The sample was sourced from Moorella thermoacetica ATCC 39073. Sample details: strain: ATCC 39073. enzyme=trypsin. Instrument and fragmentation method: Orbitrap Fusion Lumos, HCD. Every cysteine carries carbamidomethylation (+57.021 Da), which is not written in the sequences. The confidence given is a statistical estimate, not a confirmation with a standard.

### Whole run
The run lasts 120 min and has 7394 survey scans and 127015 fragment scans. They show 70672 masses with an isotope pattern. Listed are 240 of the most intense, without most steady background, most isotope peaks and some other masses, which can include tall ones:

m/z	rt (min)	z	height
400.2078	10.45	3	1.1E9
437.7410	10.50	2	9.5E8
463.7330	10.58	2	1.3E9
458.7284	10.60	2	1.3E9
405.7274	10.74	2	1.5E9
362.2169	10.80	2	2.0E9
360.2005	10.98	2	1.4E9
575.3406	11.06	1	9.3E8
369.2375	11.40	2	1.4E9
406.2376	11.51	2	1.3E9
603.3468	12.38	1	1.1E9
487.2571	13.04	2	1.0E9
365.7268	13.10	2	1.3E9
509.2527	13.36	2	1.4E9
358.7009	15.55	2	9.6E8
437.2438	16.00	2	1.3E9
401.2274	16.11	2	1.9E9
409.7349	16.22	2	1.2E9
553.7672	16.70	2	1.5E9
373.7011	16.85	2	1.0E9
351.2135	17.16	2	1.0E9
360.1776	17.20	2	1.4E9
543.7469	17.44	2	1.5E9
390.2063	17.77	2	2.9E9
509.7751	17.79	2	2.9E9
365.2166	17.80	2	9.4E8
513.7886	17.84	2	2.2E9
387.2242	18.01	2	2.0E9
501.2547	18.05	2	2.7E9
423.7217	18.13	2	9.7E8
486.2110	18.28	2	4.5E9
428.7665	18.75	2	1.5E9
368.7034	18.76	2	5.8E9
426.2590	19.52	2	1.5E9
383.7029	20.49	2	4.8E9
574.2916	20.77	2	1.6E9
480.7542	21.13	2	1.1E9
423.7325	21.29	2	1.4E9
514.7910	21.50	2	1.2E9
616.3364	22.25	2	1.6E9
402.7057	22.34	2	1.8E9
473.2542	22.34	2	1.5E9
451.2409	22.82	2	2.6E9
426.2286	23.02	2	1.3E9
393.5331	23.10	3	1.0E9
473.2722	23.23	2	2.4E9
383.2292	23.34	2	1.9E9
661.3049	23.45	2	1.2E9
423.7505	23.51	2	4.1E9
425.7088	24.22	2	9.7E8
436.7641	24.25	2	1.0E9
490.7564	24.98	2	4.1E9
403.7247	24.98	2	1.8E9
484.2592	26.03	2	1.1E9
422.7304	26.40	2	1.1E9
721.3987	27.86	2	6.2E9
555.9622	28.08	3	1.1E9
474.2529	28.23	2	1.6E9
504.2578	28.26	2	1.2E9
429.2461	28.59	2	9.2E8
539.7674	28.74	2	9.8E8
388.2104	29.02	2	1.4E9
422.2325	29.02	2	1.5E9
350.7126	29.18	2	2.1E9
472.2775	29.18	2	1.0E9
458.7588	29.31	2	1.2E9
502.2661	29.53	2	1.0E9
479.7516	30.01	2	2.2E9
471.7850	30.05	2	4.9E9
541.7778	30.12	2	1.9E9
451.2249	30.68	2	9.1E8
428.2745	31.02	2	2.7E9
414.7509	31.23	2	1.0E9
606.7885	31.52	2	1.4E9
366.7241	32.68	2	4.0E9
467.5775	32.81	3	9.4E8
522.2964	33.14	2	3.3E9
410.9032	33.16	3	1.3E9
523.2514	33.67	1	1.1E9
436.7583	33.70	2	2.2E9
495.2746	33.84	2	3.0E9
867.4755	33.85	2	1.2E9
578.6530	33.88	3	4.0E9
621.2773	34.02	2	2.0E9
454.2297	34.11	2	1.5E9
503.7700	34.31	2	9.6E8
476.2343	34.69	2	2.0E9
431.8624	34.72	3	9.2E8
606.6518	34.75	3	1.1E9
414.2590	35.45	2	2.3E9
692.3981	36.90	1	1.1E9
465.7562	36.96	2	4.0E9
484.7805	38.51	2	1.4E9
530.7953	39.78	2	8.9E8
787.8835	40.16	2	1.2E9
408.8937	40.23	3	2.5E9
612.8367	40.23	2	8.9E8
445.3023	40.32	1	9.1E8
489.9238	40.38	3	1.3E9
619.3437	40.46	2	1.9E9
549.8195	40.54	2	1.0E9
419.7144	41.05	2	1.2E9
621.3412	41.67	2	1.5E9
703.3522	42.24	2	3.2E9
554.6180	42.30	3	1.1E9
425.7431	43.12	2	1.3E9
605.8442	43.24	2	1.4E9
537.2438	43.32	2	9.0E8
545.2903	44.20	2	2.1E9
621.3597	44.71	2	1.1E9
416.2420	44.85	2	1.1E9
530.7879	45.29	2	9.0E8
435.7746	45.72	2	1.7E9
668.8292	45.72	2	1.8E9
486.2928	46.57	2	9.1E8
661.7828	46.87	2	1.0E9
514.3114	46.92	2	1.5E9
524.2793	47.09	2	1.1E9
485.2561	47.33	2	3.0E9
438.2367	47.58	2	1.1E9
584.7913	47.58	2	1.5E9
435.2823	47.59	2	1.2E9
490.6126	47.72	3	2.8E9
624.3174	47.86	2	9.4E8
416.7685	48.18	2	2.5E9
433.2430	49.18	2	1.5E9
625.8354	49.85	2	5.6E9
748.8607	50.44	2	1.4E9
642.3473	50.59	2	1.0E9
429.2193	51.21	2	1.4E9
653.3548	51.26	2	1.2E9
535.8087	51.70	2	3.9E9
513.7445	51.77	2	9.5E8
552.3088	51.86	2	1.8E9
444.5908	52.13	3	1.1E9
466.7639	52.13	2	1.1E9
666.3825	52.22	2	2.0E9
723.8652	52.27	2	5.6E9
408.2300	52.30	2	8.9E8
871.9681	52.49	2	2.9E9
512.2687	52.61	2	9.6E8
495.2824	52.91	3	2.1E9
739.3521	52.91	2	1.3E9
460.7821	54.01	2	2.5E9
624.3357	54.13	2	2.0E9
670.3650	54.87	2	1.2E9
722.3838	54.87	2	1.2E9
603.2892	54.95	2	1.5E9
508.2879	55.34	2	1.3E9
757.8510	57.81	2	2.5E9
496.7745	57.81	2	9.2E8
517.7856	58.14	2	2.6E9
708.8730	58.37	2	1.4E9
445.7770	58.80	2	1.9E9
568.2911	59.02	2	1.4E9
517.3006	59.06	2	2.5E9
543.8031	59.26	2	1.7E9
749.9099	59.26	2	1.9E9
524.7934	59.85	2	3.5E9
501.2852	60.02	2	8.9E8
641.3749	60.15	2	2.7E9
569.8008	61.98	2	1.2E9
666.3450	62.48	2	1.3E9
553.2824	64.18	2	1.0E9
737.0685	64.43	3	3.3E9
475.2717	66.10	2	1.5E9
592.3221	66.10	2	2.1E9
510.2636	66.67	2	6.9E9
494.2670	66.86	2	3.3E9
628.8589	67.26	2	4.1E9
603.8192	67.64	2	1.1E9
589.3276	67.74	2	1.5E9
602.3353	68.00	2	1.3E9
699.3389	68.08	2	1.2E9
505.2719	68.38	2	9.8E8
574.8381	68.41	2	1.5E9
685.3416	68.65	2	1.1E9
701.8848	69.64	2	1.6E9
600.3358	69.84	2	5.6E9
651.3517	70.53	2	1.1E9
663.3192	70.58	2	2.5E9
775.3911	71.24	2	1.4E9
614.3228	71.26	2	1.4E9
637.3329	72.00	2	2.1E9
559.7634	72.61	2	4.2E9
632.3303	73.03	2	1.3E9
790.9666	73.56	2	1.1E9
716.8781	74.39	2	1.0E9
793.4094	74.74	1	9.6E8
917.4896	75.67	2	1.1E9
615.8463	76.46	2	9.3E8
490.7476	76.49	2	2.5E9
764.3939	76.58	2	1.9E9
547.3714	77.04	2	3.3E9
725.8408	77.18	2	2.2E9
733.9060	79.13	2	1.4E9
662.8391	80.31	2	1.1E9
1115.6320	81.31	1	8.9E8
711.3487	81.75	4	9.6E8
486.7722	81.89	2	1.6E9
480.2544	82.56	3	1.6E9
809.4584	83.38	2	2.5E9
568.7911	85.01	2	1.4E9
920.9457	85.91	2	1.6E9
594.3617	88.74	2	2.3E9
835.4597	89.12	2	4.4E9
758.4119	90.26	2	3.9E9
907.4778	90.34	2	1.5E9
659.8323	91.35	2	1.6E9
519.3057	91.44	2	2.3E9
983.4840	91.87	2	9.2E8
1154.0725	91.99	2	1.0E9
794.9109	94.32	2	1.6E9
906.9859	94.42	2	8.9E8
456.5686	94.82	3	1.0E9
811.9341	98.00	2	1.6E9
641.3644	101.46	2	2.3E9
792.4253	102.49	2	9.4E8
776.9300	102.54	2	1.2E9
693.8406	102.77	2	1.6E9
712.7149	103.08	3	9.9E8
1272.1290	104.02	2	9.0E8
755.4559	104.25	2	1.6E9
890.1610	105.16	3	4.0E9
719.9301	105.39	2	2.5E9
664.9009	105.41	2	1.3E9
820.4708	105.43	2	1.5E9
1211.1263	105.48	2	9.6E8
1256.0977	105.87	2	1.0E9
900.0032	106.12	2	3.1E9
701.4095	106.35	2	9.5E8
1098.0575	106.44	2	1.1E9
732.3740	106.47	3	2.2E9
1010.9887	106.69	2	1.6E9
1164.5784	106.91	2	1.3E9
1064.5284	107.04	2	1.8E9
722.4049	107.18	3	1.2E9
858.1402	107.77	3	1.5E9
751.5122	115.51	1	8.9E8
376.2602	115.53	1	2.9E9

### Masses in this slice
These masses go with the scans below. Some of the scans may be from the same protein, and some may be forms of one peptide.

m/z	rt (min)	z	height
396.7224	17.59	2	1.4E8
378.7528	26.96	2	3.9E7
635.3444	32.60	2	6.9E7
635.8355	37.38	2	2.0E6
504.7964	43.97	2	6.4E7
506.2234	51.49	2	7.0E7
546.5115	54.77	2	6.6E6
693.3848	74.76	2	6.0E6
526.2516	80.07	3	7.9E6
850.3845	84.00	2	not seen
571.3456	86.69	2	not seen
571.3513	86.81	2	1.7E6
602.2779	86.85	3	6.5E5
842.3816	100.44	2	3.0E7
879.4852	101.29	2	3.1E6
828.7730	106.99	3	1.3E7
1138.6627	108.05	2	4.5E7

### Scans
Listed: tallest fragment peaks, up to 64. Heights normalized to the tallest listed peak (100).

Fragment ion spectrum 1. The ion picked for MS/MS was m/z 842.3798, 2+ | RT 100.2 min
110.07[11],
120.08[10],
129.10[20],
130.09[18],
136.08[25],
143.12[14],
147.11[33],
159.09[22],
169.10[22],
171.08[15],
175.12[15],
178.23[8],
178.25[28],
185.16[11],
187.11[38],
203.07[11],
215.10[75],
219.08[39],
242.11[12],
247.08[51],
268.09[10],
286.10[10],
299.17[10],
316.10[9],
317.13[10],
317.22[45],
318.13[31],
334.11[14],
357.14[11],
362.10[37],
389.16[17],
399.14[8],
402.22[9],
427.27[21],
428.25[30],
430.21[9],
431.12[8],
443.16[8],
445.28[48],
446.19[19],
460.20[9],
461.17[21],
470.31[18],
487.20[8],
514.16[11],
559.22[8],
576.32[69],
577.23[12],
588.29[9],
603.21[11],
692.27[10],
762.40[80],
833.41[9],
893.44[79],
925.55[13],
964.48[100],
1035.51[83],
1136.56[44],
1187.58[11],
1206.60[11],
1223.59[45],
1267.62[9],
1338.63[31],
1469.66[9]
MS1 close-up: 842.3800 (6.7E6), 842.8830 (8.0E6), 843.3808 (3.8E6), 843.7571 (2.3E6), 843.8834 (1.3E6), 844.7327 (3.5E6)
Assignments: 147.11 y_1 +K; 317.22 y_3 +GI; 445.28 y_4 +Q; 576.32 y_5 +M; 762.40 y_6 +W; 893.44 y_7 +M; 964.48 y_8 +A; 1035.51 y_9 +A; 1136.56 y_10 +T; 1223.59 y_11 +S; 1338.63 y_12 +D; 1469.66 y_13 +M; 215.10 b_2 +VD; 461.17 b_4 +MD; 129.10 y_1-H2O; 130.09 y_1-NH3; 427.27 y_4-H2O; 428.25 y_4-NH3; 443.16 b_4-H2O; 187.11 a_2; 203.07 internal DS; 219.08 internal DM-CO; 247.08 internal DM; 299.17 internal QGI; 316.10 internal MDS-H2O; 317.13 internal MQG; 318.13 internal MW; 334.11 internal MDS; 362.10 internal DMD; 389.16 internal AMW; 430.21 internal MQGI; 446.19 internal WMQ; 460.20 internal AAMW; 577.23 internal MWMQ; 159.09 imm(W)
Suggested sequence: VDMDSTAAMWMQGIK
Est. probability: 0.99
Source protein: Trk system potassium uptake protein TrkA (Moth_1794, Q2RHJ4)

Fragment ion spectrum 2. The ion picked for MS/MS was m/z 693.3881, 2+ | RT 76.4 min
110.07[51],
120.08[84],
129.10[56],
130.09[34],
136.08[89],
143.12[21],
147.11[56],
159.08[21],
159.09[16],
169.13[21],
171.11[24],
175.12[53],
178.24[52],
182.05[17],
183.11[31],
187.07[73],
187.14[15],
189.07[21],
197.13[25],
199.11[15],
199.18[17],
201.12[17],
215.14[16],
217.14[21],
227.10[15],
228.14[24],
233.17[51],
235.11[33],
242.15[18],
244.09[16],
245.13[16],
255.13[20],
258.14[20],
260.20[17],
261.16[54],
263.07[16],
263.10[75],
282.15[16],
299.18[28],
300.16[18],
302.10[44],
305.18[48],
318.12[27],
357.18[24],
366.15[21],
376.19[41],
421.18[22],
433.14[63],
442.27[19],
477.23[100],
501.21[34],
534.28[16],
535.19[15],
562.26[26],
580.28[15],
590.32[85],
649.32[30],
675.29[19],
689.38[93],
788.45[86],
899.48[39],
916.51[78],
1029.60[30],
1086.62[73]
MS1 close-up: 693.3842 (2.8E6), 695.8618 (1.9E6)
Assignments: 147.11 y_1 +K; 305.18 y_3 +GT; 477.23 y_5 +GD; 590.32 y_6 +I; 689.38 y_7 +V; 788.45 y_8 +V; 916.51 y_9 +Q; 1029.60 y_10 +L; 1086.62 y_11 +G; 187.07 b_2 +GE; 300.16 b_3 +L; 357.18 b_4 +G; 129.10 y_1-H2O; 130.09 y_1-NH3; 899.48 y_9-NH3; 282.15 b_3-H2O; 159.08 a_2
Suggested sequence: GELGLQVVIGDGTK
Est. probability: 0.99
Source protein: Trk system potassium uptake protein TrkA (Moth_1794, Q2RHJ4)

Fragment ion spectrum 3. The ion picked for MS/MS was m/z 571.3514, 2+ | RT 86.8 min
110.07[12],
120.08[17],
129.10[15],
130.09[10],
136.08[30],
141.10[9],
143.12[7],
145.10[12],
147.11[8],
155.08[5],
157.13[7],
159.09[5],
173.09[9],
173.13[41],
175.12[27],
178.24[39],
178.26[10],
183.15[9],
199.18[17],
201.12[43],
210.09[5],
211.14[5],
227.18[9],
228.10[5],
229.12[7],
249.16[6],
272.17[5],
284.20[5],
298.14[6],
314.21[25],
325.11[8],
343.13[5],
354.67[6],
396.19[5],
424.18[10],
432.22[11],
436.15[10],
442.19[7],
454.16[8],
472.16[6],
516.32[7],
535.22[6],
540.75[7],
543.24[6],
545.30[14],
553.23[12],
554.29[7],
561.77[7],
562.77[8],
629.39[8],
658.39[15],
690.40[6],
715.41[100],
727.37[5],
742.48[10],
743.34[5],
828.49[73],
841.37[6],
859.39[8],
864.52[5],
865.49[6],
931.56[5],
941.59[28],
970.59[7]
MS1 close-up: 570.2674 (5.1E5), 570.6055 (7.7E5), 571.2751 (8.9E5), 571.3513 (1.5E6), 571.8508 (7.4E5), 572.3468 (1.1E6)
Assignments: 175.12 y_1 +R; 432.22 y_3 +QE; 545.30 y_4 +I; 658.39 y_5 +L; 715.41 y_6 +G; 828.49 y_7 +L; 941.59 y_8 +I; 201.12 b_2 +SL; 314.21 b_3 +I; 173.13 a_2; 199.18 internal LI-CO; 227.18 internal LI; 284.20 internal ILG
Suggested sequence: SLILGLIQER
Est. probability: 0.99
Source protein: Trk system potassium uptake protein TrkA (Moth_1794, Q2RHJ4)

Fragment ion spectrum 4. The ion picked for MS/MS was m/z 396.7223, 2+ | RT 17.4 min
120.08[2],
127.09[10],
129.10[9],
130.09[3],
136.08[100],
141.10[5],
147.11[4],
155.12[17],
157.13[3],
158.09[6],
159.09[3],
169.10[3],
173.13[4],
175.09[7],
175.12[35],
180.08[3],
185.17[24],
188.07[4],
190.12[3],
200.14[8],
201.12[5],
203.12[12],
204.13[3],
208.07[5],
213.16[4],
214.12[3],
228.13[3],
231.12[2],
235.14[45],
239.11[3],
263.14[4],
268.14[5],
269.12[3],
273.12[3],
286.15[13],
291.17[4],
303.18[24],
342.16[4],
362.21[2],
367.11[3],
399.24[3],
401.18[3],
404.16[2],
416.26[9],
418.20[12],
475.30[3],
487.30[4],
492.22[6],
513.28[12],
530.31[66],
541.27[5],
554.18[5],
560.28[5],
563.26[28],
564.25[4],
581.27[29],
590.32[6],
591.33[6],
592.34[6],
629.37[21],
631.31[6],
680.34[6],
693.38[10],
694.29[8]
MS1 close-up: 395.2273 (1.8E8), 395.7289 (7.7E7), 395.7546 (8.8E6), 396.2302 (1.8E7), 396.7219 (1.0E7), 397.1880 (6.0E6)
Assignments: 175.12 y_1 +R; 530.31 y_5; 693.38 y_6 +Y; 263.14 b_2 +VY; 158.09 y_1-NH3; 513.28 y_5-NH3; 235.14 a_2; 200.14 internal QV-CO; 228.13 internal QV; 136.08 imm(Y)
Suggested sequence: VYGQVAR
Est. probability: 0.70
Could also be: something else, probability 0.30

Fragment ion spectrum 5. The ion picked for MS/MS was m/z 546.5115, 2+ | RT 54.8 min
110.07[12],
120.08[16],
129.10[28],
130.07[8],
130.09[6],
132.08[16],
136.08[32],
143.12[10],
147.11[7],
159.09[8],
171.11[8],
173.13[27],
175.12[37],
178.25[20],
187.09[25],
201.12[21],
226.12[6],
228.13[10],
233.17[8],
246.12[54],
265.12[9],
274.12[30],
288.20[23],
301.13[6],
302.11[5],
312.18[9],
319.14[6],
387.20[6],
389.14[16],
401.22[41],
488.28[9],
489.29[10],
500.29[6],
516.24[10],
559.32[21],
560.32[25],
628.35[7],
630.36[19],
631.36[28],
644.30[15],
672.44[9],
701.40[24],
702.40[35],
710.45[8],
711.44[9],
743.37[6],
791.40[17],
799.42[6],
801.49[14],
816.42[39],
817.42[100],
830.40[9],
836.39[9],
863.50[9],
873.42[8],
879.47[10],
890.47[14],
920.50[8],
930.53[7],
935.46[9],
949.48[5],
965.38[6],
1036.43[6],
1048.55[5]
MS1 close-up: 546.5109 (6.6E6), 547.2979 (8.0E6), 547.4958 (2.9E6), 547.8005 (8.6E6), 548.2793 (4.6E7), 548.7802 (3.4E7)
Assignments: nothing assigned
Suggested sequence: unassigned
Part of the spectrum fits: SWDAAAAELR, 2+, precursor 545.27. Ions: 175.12 y_1; 274.12 b_2; 288.20 y_2; 389.14 b_3; 488.28 y_4; 559.32 y_5; 630.36 y_6; 701.40 y_7; 816.42 y_8

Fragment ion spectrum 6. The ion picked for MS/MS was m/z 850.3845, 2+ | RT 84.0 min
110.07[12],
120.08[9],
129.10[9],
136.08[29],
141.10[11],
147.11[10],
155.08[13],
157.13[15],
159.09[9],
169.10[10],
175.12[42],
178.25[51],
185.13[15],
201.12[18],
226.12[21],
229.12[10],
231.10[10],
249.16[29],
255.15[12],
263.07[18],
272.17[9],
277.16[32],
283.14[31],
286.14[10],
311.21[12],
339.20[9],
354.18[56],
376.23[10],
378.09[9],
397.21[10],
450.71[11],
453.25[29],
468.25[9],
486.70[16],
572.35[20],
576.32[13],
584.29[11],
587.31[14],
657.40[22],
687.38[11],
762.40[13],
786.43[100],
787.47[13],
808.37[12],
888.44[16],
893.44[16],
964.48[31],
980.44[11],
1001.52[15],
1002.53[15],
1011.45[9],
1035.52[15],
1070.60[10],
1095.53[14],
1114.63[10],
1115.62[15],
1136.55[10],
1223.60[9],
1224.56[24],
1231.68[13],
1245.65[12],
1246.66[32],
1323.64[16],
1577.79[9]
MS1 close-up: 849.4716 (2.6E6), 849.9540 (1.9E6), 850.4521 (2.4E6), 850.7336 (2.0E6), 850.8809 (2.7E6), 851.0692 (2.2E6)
Relative to scan 1, this peptide measures about 16.01 Da heavier. Recurring here: scan 1's y_1, y_5, y_6, y_7, y_8, y_9, y_10 and y_11.
Assignments: 147.11 y_1 +K; 576.32 y_5; 762.40 y_6 +W; 893.44 y_7 +M; 964.48 y_8 +A; 1035.52 y_9 +A; 1136.55 y_10 +T; 1223.60 y_11 +S; 129.10 y_1-H2O; 159.09 imm(W)
Suggested sequence: VDM(+15.99)DSTAAMWMQGIK
Est. probability: 0.90
Source protein: Trk system potassium uptake protein TrkA (Moth_1794, Q2RHJ4)
Probable co-eluting peptide: YLVVEMNYDGQLVR, 2+, precursor 849.93. Ions: 175.12 y_1; 277.16 b_2; 376.23 b_3; 572.35 y_5; 687.38 y_6; 1095.53 y_9; 1323.64 y_11

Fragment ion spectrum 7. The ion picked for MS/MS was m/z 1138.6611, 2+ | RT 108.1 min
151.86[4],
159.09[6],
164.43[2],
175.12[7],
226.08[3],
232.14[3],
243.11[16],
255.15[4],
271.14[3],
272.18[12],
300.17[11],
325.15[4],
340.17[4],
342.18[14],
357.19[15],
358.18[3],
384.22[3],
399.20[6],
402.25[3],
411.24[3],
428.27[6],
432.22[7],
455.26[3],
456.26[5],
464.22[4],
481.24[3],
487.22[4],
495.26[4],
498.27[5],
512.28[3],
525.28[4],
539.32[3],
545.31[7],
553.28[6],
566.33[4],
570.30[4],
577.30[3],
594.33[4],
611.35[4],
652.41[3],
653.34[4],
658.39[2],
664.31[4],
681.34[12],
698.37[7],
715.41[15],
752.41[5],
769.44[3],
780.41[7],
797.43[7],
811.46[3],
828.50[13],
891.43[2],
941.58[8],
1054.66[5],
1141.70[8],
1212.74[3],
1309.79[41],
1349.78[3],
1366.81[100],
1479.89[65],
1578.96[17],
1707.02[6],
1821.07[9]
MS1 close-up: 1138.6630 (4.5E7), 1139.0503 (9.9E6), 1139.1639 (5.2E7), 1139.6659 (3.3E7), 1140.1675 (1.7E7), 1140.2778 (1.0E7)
Against scan 3, the neutral mass is about 1134.62 Da heavier. Recurring here: that scan's y_1, y_3, y_4, y_5, y_6, y_7 and y_8.
Assignments: 175.12 y_1 +R; 432.22 y_3 +QE; 545.31 y_4 +I; 658.39 y_5 +L; 715.41 y_6 +G; 828.50 y_7 +L; 941.58 y_8 +I; 1054.66 y_9 +L; 1141.70 y_10 +S; 1212.74 y_11 +A; 1309.79 y_12 +P; 1366.81 y_13 +G; 1479.89 y_14 +I; 1578.96 y_15 +V; 1707.02 y_16 +Q; 1821.07 y_17 +N; 300.17 b_2 +WL; 357.19 b_3 +G; 456.26 b_4 +V; 570.30 b_5 +N; 698.37 b_6 +Q; 797.43 b_7 +V; 1349.78 y_13-NH3; 553.28 b_5-NH3; 681.34 b_6-NH3; 780.41 b_7-NH3; 272.18 a_2; 428.27 a_4; 769.44 a_7; 243.11 internal NQ; 271.14 internal GVN; 342.18 internal VNQ; 384.22 internal LGVN; 399.20 internal GVNQ; 455.26 internal NQVI; 159.09 imm(W)
Suggested sequence: WLGVNQVIGPASLILGLIQER
Est. probability: 0.99
Source protein: Trk system potassium uptake protein TrkA (Moth_1794, Q2RHJ4)

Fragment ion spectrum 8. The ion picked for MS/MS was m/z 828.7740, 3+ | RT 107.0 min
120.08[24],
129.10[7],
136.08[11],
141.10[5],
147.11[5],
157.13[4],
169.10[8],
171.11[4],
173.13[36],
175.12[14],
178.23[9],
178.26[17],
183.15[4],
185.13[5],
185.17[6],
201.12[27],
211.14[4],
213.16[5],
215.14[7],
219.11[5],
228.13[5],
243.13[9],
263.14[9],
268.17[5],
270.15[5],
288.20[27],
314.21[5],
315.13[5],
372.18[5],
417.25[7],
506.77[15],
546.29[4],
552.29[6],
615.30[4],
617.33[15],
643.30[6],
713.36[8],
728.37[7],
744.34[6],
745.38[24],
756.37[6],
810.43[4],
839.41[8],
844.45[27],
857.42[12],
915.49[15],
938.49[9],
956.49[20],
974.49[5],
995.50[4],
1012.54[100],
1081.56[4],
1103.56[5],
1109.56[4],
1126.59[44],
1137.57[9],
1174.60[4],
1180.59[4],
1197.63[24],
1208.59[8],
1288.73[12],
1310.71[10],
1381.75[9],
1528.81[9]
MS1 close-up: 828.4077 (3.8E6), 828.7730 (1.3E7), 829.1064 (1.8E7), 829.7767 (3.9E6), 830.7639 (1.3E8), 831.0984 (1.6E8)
Assignments: 175.12 y_1 +R; 417.25 y_3 +LE; 546.29 y_4 +E; 617.33 y_5 +A; 745.38 y_6 +Q; 844.45 y_7 +V; 915.49 y_8 +A; 1012.54 y_9 +P; 506.77 y_9^2+; 1126.59 y_10 +N; 1197.63 y_11 +A; 1310.71 y_12 +L; 1381.75 y_13 +A; 1528.81 y_14 +F; 201.12 b_2 +TV; 314.21 b_3 +L; 744.34 b_7; 857.42 b_8 +L; 956.49 b_9 +V; 1103.56 b_10 +F; 1174.60 b_11 +A; 1109.56 y_10-NH3; 1180.59 y_11-NH3; 839.41 b_8-H2O; 938.49 b_9-H2O; 173.13 a_2; 141.10 internal PA-CO; 157.13 internal AL-CO; 169.10 internal PA; 171.11 internal AV; 185.13 internal AL; 185.17 internal VL-CO; 213.16 internal VL; 215.14 internal LE-CO; 219.11 internal FA; 228.13 internal VQ; 243.13 internal LE; 268.17 internal PAV; 120.08 imm(F)
Suggested sequence: TVLEEGDLVFALANPAVQAELER
Est. probability: 0.99
Source protein: Trk system potassium uptake protein TrkA (Moth_1794, Q2RHJ4)

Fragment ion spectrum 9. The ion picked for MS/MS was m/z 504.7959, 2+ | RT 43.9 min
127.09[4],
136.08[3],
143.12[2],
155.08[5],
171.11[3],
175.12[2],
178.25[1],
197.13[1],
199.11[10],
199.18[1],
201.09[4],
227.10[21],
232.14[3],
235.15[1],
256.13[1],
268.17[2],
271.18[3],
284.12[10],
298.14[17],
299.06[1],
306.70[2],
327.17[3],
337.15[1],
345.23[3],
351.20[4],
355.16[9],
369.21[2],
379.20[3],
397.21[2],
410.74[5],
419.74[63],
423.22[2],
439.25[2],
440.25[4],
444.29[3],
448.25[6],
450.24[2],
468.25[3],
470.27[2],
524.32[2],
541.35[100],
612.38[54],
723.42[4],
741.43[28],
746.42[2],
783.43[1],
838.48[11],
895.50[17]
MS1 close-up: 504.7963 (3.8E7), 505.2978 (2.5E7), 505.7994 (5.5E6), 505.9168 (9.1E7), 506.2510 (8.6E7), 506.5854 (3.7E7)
Assignments: 175.12 y_1 +R; 232.14 y_2 +G; 345.23 y_3 +L; 444.29 y_4 +V; 541.35 y_5 +P; 271.18 y_5^2+; 612.38 y_6 +A; 306.70 y_6^2+; 741.43 y_7 +E; 838.48 y_8 +P; 419.74 y_8^2+; 895.50 y_9 +G; 448.25 y_9^2+; 171.11 b_2 +LG; 268.17 b_3 +P; 397.21 b_4 +E; 468.25 b_5 +A; 524.32 y_5-NH3; 723.42 y_7-H2O; 410.74 y_8-H2O^2+; 439.25 y_9-H2O^2+; 379.20 b_4-H2O; 450.24 b_5-H2O; 143.12 a_2; 369.21 a_4; 440.25 a_5; 127.09 internal GP-CO; 155.08 internal GP; 197.13 internal PV; 199.11 internal PE-CO; 201.09 internal EA; 227.10 internal PE; 284.12 internal GPE; 298.14 internal PEA; 355.16 internal GPEA
Suggested sequence: LGPEAPVLGR
Est. probability: 0.99
Source protein: Trk system potassium uptake protein TrkA (Moth_1794, Q2RHJ4)

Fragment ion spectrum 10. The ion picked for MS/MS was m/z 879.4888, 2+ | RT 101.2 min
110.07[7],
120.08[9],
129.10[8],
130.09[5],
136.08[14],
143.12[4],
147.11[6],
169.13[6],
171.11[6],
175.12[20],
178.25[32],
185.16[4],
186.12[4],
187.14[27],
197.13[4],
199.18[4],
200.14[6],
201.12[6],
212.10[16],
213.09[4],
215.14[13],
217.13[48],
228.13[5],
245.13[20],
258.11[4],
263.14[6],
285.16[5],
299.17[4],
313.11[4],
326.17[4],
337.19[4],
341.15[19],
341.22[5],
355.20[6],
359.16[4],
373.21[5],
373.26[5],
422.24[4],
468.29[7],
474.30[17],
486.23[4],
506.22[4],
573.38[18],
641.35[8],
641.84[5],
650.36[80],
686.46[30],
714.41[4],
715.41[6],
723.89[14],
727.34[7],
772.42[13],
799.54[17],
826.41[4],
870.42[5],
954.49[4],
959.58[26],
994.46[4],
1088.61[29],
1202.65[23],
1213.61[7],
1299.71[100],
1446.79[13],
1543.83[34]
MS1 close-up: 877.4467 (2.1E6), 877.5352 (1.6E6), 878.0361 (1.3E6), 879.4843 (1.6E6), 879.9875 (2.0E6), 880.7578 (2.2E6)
Assignments: 175.12 y_1 +R; 373.26 y_3 +VV; 474.30 y_4 +T; 573.38 y_5 +V; 686.46 y_6 +L; 799.54 y_7 +I; 959.58 y_8 +C; 1088.61 y_9 +E; 1202.65 y_10 +N; 1299.71 y_11 +P; 650.36 y_11^2+; 1446.79 y_12 +F; 723.89 y_12^2+; 1543.83 y_13 +P; 772.42 y_13^2+; 215.14 b_2 +TI; 641.35 y_11-H2O^2+; 641.84 y_11-NH3^2+; 197.13 b_2-H2O; 187.14 a_2; 201.12 internal VT; 212.10 internal PN; 217.13 internal PF-CO; 245.13 internal PF; 341.15 internal PNE; 120.08 imm(F)
Suggested sequence: TIPFPNECILVTVVR
Est. probability: 0.99
Source protein: Trk system potassium uptake protein TrkA (Moth_1794, Q2RHJ4)

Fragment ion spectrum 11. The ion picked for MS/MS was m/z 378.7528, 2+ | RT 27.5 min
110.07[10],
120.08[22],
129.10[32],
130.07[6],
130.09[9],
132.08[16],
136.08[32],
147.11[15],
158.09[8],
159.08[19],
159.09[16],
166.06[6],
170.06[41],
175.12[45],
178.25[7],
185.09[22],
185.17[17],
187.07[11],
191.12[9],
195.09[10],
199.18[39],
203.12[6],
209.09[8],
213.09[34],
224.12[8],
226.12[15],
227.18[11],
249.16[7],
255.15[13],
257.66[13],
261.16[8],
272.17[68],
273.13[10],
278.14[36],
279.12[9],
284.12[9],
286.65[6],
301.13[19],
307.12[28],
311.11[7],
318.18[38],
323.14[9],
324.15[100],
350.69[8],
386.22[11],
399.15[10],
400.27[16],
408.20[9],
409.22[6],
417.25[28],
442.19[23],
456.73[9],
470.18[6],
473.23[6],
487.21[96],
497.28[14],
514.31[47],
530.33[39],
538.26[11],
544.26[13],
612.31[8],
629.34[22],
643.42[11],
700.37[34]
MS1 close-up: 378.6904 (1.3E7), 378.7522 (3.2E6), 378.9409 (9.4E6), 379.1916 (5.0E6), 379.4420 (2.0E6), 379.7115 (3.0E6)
Assignments: 147.11 y_1 +K; 261.16 y_3 +GG; 318.18 y_4 +G; 417.25 y_5 +V; 530.33 y_6 +I; 643.42 y_7 +I; 227.18 b_2 +II; 129.10 y_1-H2O; 130.09 y_1-NH3; 199.18 a_2
Suggested sequence: IIIVGGGK
Est. probability: 0.99
Source protein: Trk system potassium uptake protein TrkA (Moth_1794, Q2RHJ4)
Probable co-eluting peptide: WHYIPDADNKPR, 4+, precursor 378.69. Ions: 175.12 y_1; 272.17 y_2; 324.15 b_2; 400.27 y_3; 487.21 b_3; 514.31 y_4; 629.34 y_5; 700.37 y_6

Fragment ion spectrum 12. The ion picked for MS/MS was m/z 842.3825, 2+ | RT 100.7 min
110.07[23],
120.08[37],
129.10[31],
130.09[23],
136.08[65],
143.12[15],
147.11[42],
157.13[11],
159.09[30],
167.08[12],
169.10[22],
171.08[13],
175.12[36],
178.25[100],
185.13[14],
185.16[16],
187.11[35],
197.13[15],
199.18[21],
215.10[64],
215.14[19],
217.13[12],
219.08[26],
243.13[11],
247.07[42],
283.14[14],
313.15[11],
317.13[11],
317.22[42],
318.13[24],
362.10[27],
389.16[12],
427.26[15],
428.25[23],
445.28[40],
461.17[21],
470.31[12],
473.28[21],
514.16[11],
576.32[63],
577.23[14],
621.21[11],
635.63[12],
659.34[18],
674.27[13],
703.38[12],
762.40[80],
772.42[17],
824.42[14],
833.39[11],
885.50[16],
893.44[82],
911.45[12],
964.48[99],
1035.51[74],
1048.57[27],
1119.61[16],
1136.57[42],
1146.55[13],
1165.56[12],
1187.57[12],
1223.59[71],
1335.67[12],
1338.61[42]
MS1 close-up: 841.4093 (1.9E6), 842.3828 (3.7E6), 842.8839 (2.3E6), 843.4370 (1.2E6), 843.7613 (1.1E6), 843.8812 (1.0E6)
The same precursor as scan 1. Shared peaks include scan 1's y_5, y_6, y_7, y_8, y_9, y_10, y_11 and y_12.
Assignments: 147.11 y_1 +K; 317.22 y_3 +GI; 445.28 y_4 +Q; 576.32 y_5 +M; 762.40 y_6 +W; 893.44 y_7 +M; 964.48 y_8 +A; 1035.51 y_9 +A; 1136.57 y_10 +T; 1223.59 y_11 +S; 1338.61 y_12 +D; 215.10 b_2 +VD; 461.17 b_4 +MD; 129.10 y_1-H2O; 130.09 y_1-NH3; 427.26 y_4-H2O; 428.25 y_4-NH3; 187.11 a_2; 219.08 internal DM-CO; 247.07 internal DM; 317.13 internal MQG; 318.13 internal MW; 362.10 internal DMD; 389.16 internal AMW; 577.23 internal MWMQ; 159.09 imm(W)
Suggested sequence: VDMDSTAAMWMQGIK
Est. probability: 0.99
Source protein: Trk system potassium uptake protein TrkA (Moth_1794, Q2RHJ4)

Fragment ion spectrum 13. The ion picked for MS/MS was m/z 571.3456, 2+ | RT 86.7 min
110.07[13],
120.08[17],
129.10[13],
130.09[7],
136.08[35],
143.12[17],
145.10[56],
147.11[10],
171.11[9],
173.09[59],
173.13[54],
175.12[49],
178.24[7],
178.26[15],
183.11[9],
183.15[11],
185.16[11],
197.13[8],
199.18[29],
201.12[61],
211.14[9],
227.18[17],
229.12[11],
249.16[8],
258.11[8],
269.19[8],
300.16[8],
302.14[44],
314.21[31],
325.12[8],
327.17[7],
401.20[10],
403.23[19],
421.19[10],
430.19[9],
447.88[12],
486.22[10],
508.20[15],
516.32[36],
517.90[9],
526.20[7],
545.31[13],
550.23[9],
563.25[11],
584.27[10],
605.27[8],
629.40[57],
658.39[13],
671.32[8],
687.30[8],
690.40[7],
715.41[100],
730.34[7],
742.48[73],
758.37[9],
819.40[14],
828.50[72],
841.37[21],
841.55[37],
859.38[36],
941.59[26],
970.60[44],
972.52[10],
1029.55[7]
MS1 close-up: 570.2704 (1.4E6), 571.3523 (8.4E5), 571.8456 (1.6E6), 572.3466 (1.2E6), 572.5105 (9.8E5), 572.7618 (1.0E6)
Same precursor as scan 3 and at about the same time. The peaks in common include scan 3's b_2, b_3, y_1, y_4, y_5, y_6, y_7 and y_8.
Assignments: 175.12 y_1 +R; 545.31 y_4 +IQE; 658.39 y_5 +L; 715.41 y_6 +G; 828.50 y_7 +L; 941.59 y_8 +I; 201.12 b_2 +SL; 314.21 b_3 +I; 183.11 b_2-H2O; 173.13 a_2
Suggested sequence: SLILGLIQER
Est. probability: 0.90
Source protein: Trk system potassium uptake protein TrkA (Moth_1794, Q2RHJ4)

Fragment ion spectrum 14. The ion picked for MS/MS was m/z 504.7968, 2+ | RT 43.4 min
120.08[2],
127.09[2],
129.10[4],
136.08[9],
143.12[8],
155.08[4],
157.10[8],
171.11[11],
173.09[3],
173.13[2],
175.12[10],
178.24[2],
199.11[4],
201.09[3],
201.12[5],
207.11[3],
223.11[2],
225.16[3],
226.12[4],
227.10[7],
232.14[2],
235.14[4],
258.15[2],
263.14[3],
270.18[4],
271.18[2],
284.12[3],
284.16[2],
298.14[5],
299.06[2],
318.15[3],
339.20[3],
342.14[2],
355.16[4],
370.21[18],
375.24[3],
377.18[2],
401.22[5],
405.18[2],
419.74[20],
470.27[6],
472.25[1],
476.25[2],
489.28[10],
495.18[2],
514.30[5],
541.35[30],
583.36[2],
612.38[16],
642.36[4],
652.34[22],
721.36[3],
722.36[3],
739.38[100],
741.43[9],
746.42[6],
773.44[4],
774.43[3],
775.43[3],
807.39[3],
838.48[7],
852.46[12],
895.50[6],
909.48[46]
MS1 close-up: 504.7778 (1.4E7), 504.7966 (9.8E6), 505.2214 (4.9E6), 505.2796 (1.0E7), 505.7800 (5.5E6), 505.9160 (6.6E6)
Same precursor as scan 9. Shared peaks include scan 9's y_2, y_5, y_5^2+, y_6, y_7, y_8, y_8^2+ and y_9.
Assignments: 175.12 y_1 +R; 232.14 y_2 +G; 541.35 y_5 +PVL; 271.18 y_5^2+; 612.38 y_6 +A; 741.43 y_7 +E; 838.48 y_8 +P; 419.74 y_8^2+; 895.50 y_9 +G; 171.11 b_2 +LG; 143.12 a_2; 284.12 internal GPE; 298.14 internal PEA; 355.16 internal GPEA
Suggested sequence: LGPEAPVLGR
Est. probability: 0.99
Source protein: Trk system potassium uptake protein TrkA (Moth_1794, Q2RHJ4)
Probable co-eluting peptide: VAVPQIPER, 2+, precursor 504.80. Ions: 270.18 b_3; 401.22 y_3; 514.30 y_4; 642.36 y_5

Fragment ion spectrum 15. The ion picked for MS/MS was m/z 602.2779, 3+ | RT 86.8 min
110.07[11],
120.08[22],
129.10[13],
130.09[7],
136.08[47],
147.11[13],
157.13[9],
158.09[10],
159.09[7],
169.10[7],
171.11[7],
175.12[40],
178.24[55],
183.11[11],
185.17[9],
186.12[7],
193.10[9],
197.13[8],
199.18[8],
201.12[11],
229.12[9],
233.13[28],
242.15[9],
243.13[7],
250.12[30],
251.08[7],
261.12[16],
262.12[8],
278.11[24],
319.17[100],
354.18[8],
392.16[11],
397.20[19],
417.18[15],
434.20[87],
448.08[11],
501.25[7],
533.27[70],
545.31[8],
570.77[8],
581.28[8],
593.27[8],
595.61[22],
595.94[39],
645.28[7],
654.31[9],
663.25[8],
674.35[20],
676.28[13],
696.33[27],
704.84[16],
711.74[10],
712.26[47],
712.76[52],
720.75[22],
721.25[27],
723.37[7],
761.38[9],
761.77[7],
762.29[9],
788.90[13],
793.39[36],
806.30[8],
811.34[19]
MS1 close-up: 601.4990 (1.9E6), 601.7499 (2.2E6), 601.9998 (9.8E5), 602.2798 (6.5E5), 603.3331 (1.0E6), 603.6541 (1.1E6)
Assignments: nothing assigned
Suggested sequence: no confident match

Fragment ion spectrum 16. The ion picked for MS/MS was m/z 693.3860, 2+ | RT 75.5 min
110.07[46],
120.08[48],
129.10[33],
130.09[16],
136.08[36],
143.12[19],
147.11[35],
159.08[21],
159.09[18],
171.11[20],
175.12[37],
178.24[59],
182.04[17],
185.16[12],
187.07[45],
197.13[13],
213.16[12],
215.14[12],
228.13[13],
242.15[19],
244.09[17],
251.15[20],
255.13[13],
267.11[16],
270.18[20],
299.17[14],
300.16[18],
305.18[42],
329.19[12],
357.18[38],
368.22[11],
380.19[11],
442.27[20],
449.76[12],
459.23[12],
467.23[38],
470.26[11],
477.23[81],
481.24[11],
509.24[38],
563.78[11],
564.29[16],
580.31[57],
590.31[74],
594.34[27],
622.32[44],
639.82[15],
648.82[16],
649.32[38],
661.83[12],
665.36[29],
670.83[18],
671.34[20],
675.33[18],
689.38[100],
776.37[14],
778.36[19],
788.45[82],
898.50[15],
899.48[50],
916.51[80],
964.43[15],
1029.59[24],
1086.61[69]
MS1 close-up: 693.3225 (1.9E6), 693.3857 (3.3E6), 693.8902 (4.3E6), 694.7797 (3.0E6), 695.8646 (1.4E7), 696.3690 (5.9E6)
The same precursor as scan 2. Shared peaks include scan 2's y_3, y_5, y_6, y_7, y_8, y_9, y_10 and y_11.
Assignments: 147.11 y_1 +K; 305.18 y_3 +GT; 477.23 y_5 +GD; 590.31 y_6 +I; 689.38 y_7 +V; 788.45 y_8 +V; 916.51 y_9 +Q; 1029.59 y_10 +L; 1086.61 y_11 +G; 187.07 b_2 +GE; 300.16 b_3 +L; 357.18 b_4 +G; 470.26 b_5 +L; 129.10 y_1-H2O; 130.09 y_1-NH3; 459.23 y_5-H2O; 898.50 y_9-H2O; 899.48 y_9-NH3; 449.76 y_9-H2O^2+; 580.31 b_6-H2O; 159.08 a_2; 442.27 a_5; 143.12 internal LG-CO; 171.11 internal LG; 185.16 internal VI-CO; 213.16 internal VI; 228.13 internal QV; 242.15 internal LQ; 270.18 internal VIG; 299.17 internal GLQ
Suggested sequence: GELGLQVVIGDGTK
Est. probability: 0.99
Source protein: Trk system potassium uptake protein TrkA (Moth_1794, Q2RHJ4)

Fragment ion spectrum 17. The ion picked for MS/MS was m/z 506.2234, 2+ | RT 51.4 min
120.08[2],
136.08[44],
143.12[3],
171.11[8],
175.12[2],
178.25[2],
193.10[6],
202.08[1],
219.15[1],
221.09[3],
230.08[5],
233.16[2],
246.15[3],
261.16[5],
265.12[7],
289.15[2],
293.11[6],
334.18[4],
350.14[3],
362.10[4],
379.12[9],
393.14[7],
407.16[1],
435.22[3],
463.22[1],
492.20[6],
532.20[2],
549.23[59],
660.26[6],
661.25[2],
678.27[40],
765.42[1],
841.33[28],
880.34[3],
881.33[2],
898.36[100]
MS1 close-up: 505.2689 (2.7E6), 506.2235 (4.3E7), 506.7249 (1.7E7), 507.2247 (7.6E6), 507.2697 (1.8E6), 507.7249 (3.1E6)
Assignments: nothing assigned
Suggested sequence: none found

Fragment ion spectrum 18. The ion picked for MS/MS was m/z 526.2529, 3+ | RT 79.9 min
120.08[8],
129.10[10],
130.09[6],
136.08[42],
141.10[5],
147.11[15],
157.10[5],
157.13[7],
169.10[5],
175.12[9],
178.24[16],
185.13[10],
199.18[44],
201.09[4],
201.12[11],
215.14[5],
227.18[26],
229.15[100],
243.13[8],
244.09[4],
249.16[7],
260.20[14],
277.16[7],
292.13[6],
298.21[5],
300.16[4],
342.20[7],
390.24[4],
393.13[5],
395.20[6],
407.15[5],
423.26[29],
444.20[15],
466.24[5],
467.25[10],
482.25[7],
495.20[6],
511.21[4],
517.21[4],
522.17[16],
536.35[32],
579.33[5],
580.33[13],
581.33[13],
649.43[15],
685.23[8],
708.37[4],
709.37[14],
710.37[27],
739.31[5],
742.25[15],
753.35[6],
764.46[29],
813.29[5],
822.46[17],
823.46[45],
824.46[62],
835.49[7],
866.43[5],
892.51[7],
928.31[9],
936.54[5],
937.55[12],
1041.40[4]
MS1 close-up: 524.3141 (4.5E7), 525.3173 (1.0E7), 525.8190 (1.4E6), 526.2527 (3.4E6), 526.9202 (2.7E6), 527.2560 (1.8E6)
Assignments: nothing assigned
Suggested sequence: no peptide assigned

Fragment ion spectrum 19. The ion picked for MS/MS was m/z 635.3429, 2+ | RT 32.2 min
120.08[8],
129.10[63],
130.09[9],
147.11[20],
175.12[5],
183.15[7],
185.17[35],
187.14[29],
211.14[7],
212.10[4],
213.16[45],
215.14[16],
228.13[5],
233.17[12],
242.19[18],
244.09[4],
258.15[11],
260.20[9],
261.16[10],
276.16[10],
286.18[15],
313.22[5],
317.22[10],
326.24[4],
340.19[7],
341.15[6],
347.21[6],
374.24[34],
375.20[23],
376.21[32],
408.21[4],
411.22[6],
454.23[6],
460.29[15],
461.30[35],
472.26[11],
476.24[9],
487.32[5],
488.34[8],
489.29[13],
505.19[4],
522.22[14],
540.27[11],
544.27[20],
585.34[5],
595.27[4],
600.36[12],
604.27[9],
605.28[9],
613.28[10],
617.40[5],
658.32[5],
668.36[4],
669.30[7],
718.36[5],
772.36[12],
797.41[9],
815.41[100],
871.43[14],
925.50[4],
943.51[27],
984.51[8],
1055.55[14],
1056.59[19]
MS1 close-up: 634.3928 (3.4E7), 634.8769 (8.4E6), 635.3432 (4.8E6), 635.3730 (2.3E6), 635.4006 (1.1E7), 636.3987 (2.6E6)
Assignments: 147.11 y_1 +K; 276.16 y_2 +E; 544.27 y_5 +PGN; 658.32 y_6 +N; 772.36 y_7 +N; 871.43 y_8 +V; 984.51 y_9 +L; 1055.55 y_10 +A; 215.14 b_2 +TL; 286.18 b_3 +A; 129.10 y_1-H2O; 130.09 y_1-NH3; 258.15 y_2-H2O; 187.14 a_2
Suggested sequence: TLALVNNPGNEK
Est. probability: 0.99
Source protein: Trk system potassium uptake protein TrkA (Moth_1794, Q2RHJ4)

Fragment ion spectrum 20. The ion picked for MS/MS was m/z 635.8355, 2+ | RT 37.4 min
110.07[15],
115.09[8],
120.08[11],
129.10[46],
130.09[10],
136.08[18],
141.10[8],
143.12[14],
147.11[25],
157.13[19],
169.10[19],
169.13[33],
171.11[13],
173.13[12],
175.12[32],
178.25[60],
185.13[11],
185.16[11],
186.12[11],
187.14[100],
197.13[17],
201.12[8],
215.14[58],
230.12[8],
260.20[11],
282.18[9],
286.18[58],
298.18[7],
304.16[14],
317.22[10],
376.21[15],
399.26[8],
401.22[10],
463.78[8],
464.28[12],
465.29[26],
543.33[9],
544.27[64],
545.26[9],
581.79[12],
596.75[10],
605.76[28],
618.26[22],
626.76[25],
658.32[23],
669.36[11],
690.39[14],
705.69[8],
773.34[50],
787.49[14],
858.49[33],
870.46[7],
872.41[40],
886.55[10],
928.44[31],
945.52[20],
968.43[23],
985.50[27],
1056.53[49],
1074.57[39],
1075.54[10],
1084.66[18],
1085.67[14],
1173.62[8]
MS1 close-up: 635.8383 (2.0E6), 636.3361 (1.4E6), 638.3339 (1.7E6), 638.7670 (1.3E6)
Compared with scan 19, this peptide measures about 0.99 Da heavier. The peaks in common include that scan's b_2, b_3, y_1, y_5 and y_6. Shifted by that mass: scan 19's y_7 to 773.34, y_8 to 872.41, y_9 to 985.50, y_10 to 1056.53.
Assignments: 147.11 y_1 +K; 544.27 y_5; 658.32 y_6 +N; 773.34 y_7 +N(+0.98); 872.41 y_8 +V; 985.50 y_9 +L; 1056.53 y_10 +A; 215.14 b_2 +TL; 286.18 b_3 +A; 399.26 b_4 +L; 129.10 y_1-H2O; 130.09 y_1-NH3; 197.13 b_2-H2O; 187.14 a_2
Suggested sequence: TLALVN(+0.98)NPGNEK
Est. probability: 0.95
Source protein: Trk system potassium uptake protein TrkA (Moth_1794, Q2RHJ4)

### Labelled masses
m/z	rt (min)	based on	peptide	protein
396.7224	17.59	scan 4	VYGQVAR (uncertain)	-
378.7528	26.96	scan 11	IIIVGGGK	Trk system potassium uptake protein TrkA (Q2RHJ4)
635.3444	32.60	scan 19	TLALVNNPGNEK	Trk system potassium uptake protein TrkA (Q2RHJ4)
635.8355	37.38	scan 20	TLALVN(+0.98)NPGNEK	Trk system potassium uptake protein TrkA (Q2RHJ4)
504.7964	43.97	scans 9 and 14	LGPEAPVLGR	Trk system potassium uptake protein TrkA (Q2RHJ4)
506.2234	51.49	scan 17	unknown	-
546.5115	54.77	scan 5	unknown	-
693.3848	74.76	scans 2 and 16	GELGLQVVIGDGTK	Trk system potassium uptake protein TrkA (Q2RHJ4)
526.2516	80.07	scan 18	unknown	-
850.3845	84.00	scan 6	VDM(+15.99)DSTAAMWMQGIK	Trk system potassium uptake protein TrkA (Q2RHJ4)
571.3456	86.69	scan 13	SLILGLIQER	Trk system potassium uptake protein TrkA (Q2RHJ4)
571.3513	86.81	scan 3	SLILGLIQER	Trk system potassium uptake protein TrkA (Q2RHJ4)
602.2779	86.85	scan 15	unknown	-
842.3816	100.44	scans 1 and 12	VDMDSTAAMWMQGIK	Trk system potassium uptake protein TrkA (Q2RHJ4)
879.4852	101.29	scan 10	TIPFPNECILVTVVR	Trk system potassium uptake protein TrkA (Q2RHJ4)
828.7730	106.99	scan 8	TVLEEGDLVFALANPAVQAELER	Trk system potassium uptake protein TrkA (Q2RHJ4)
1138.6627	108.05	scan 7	WLGVNQVIGPASLILGLIQER	Trk system potassium uptake protein TrkA (Q2RHJ4)

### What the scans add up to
- Scans 1, 2, 3, 6, 7, 8, 9, 10, 11, 12, 13, 14, 16, 19 and 20: 9 peptides of Trk system potassium uptake protein TrkA (Moth_1794, Q2RHJ4). These scans cover residues 3-10, 41-54, 95-106, 110-145, 154-163, 167-181 and 192-214 of its 222 residues.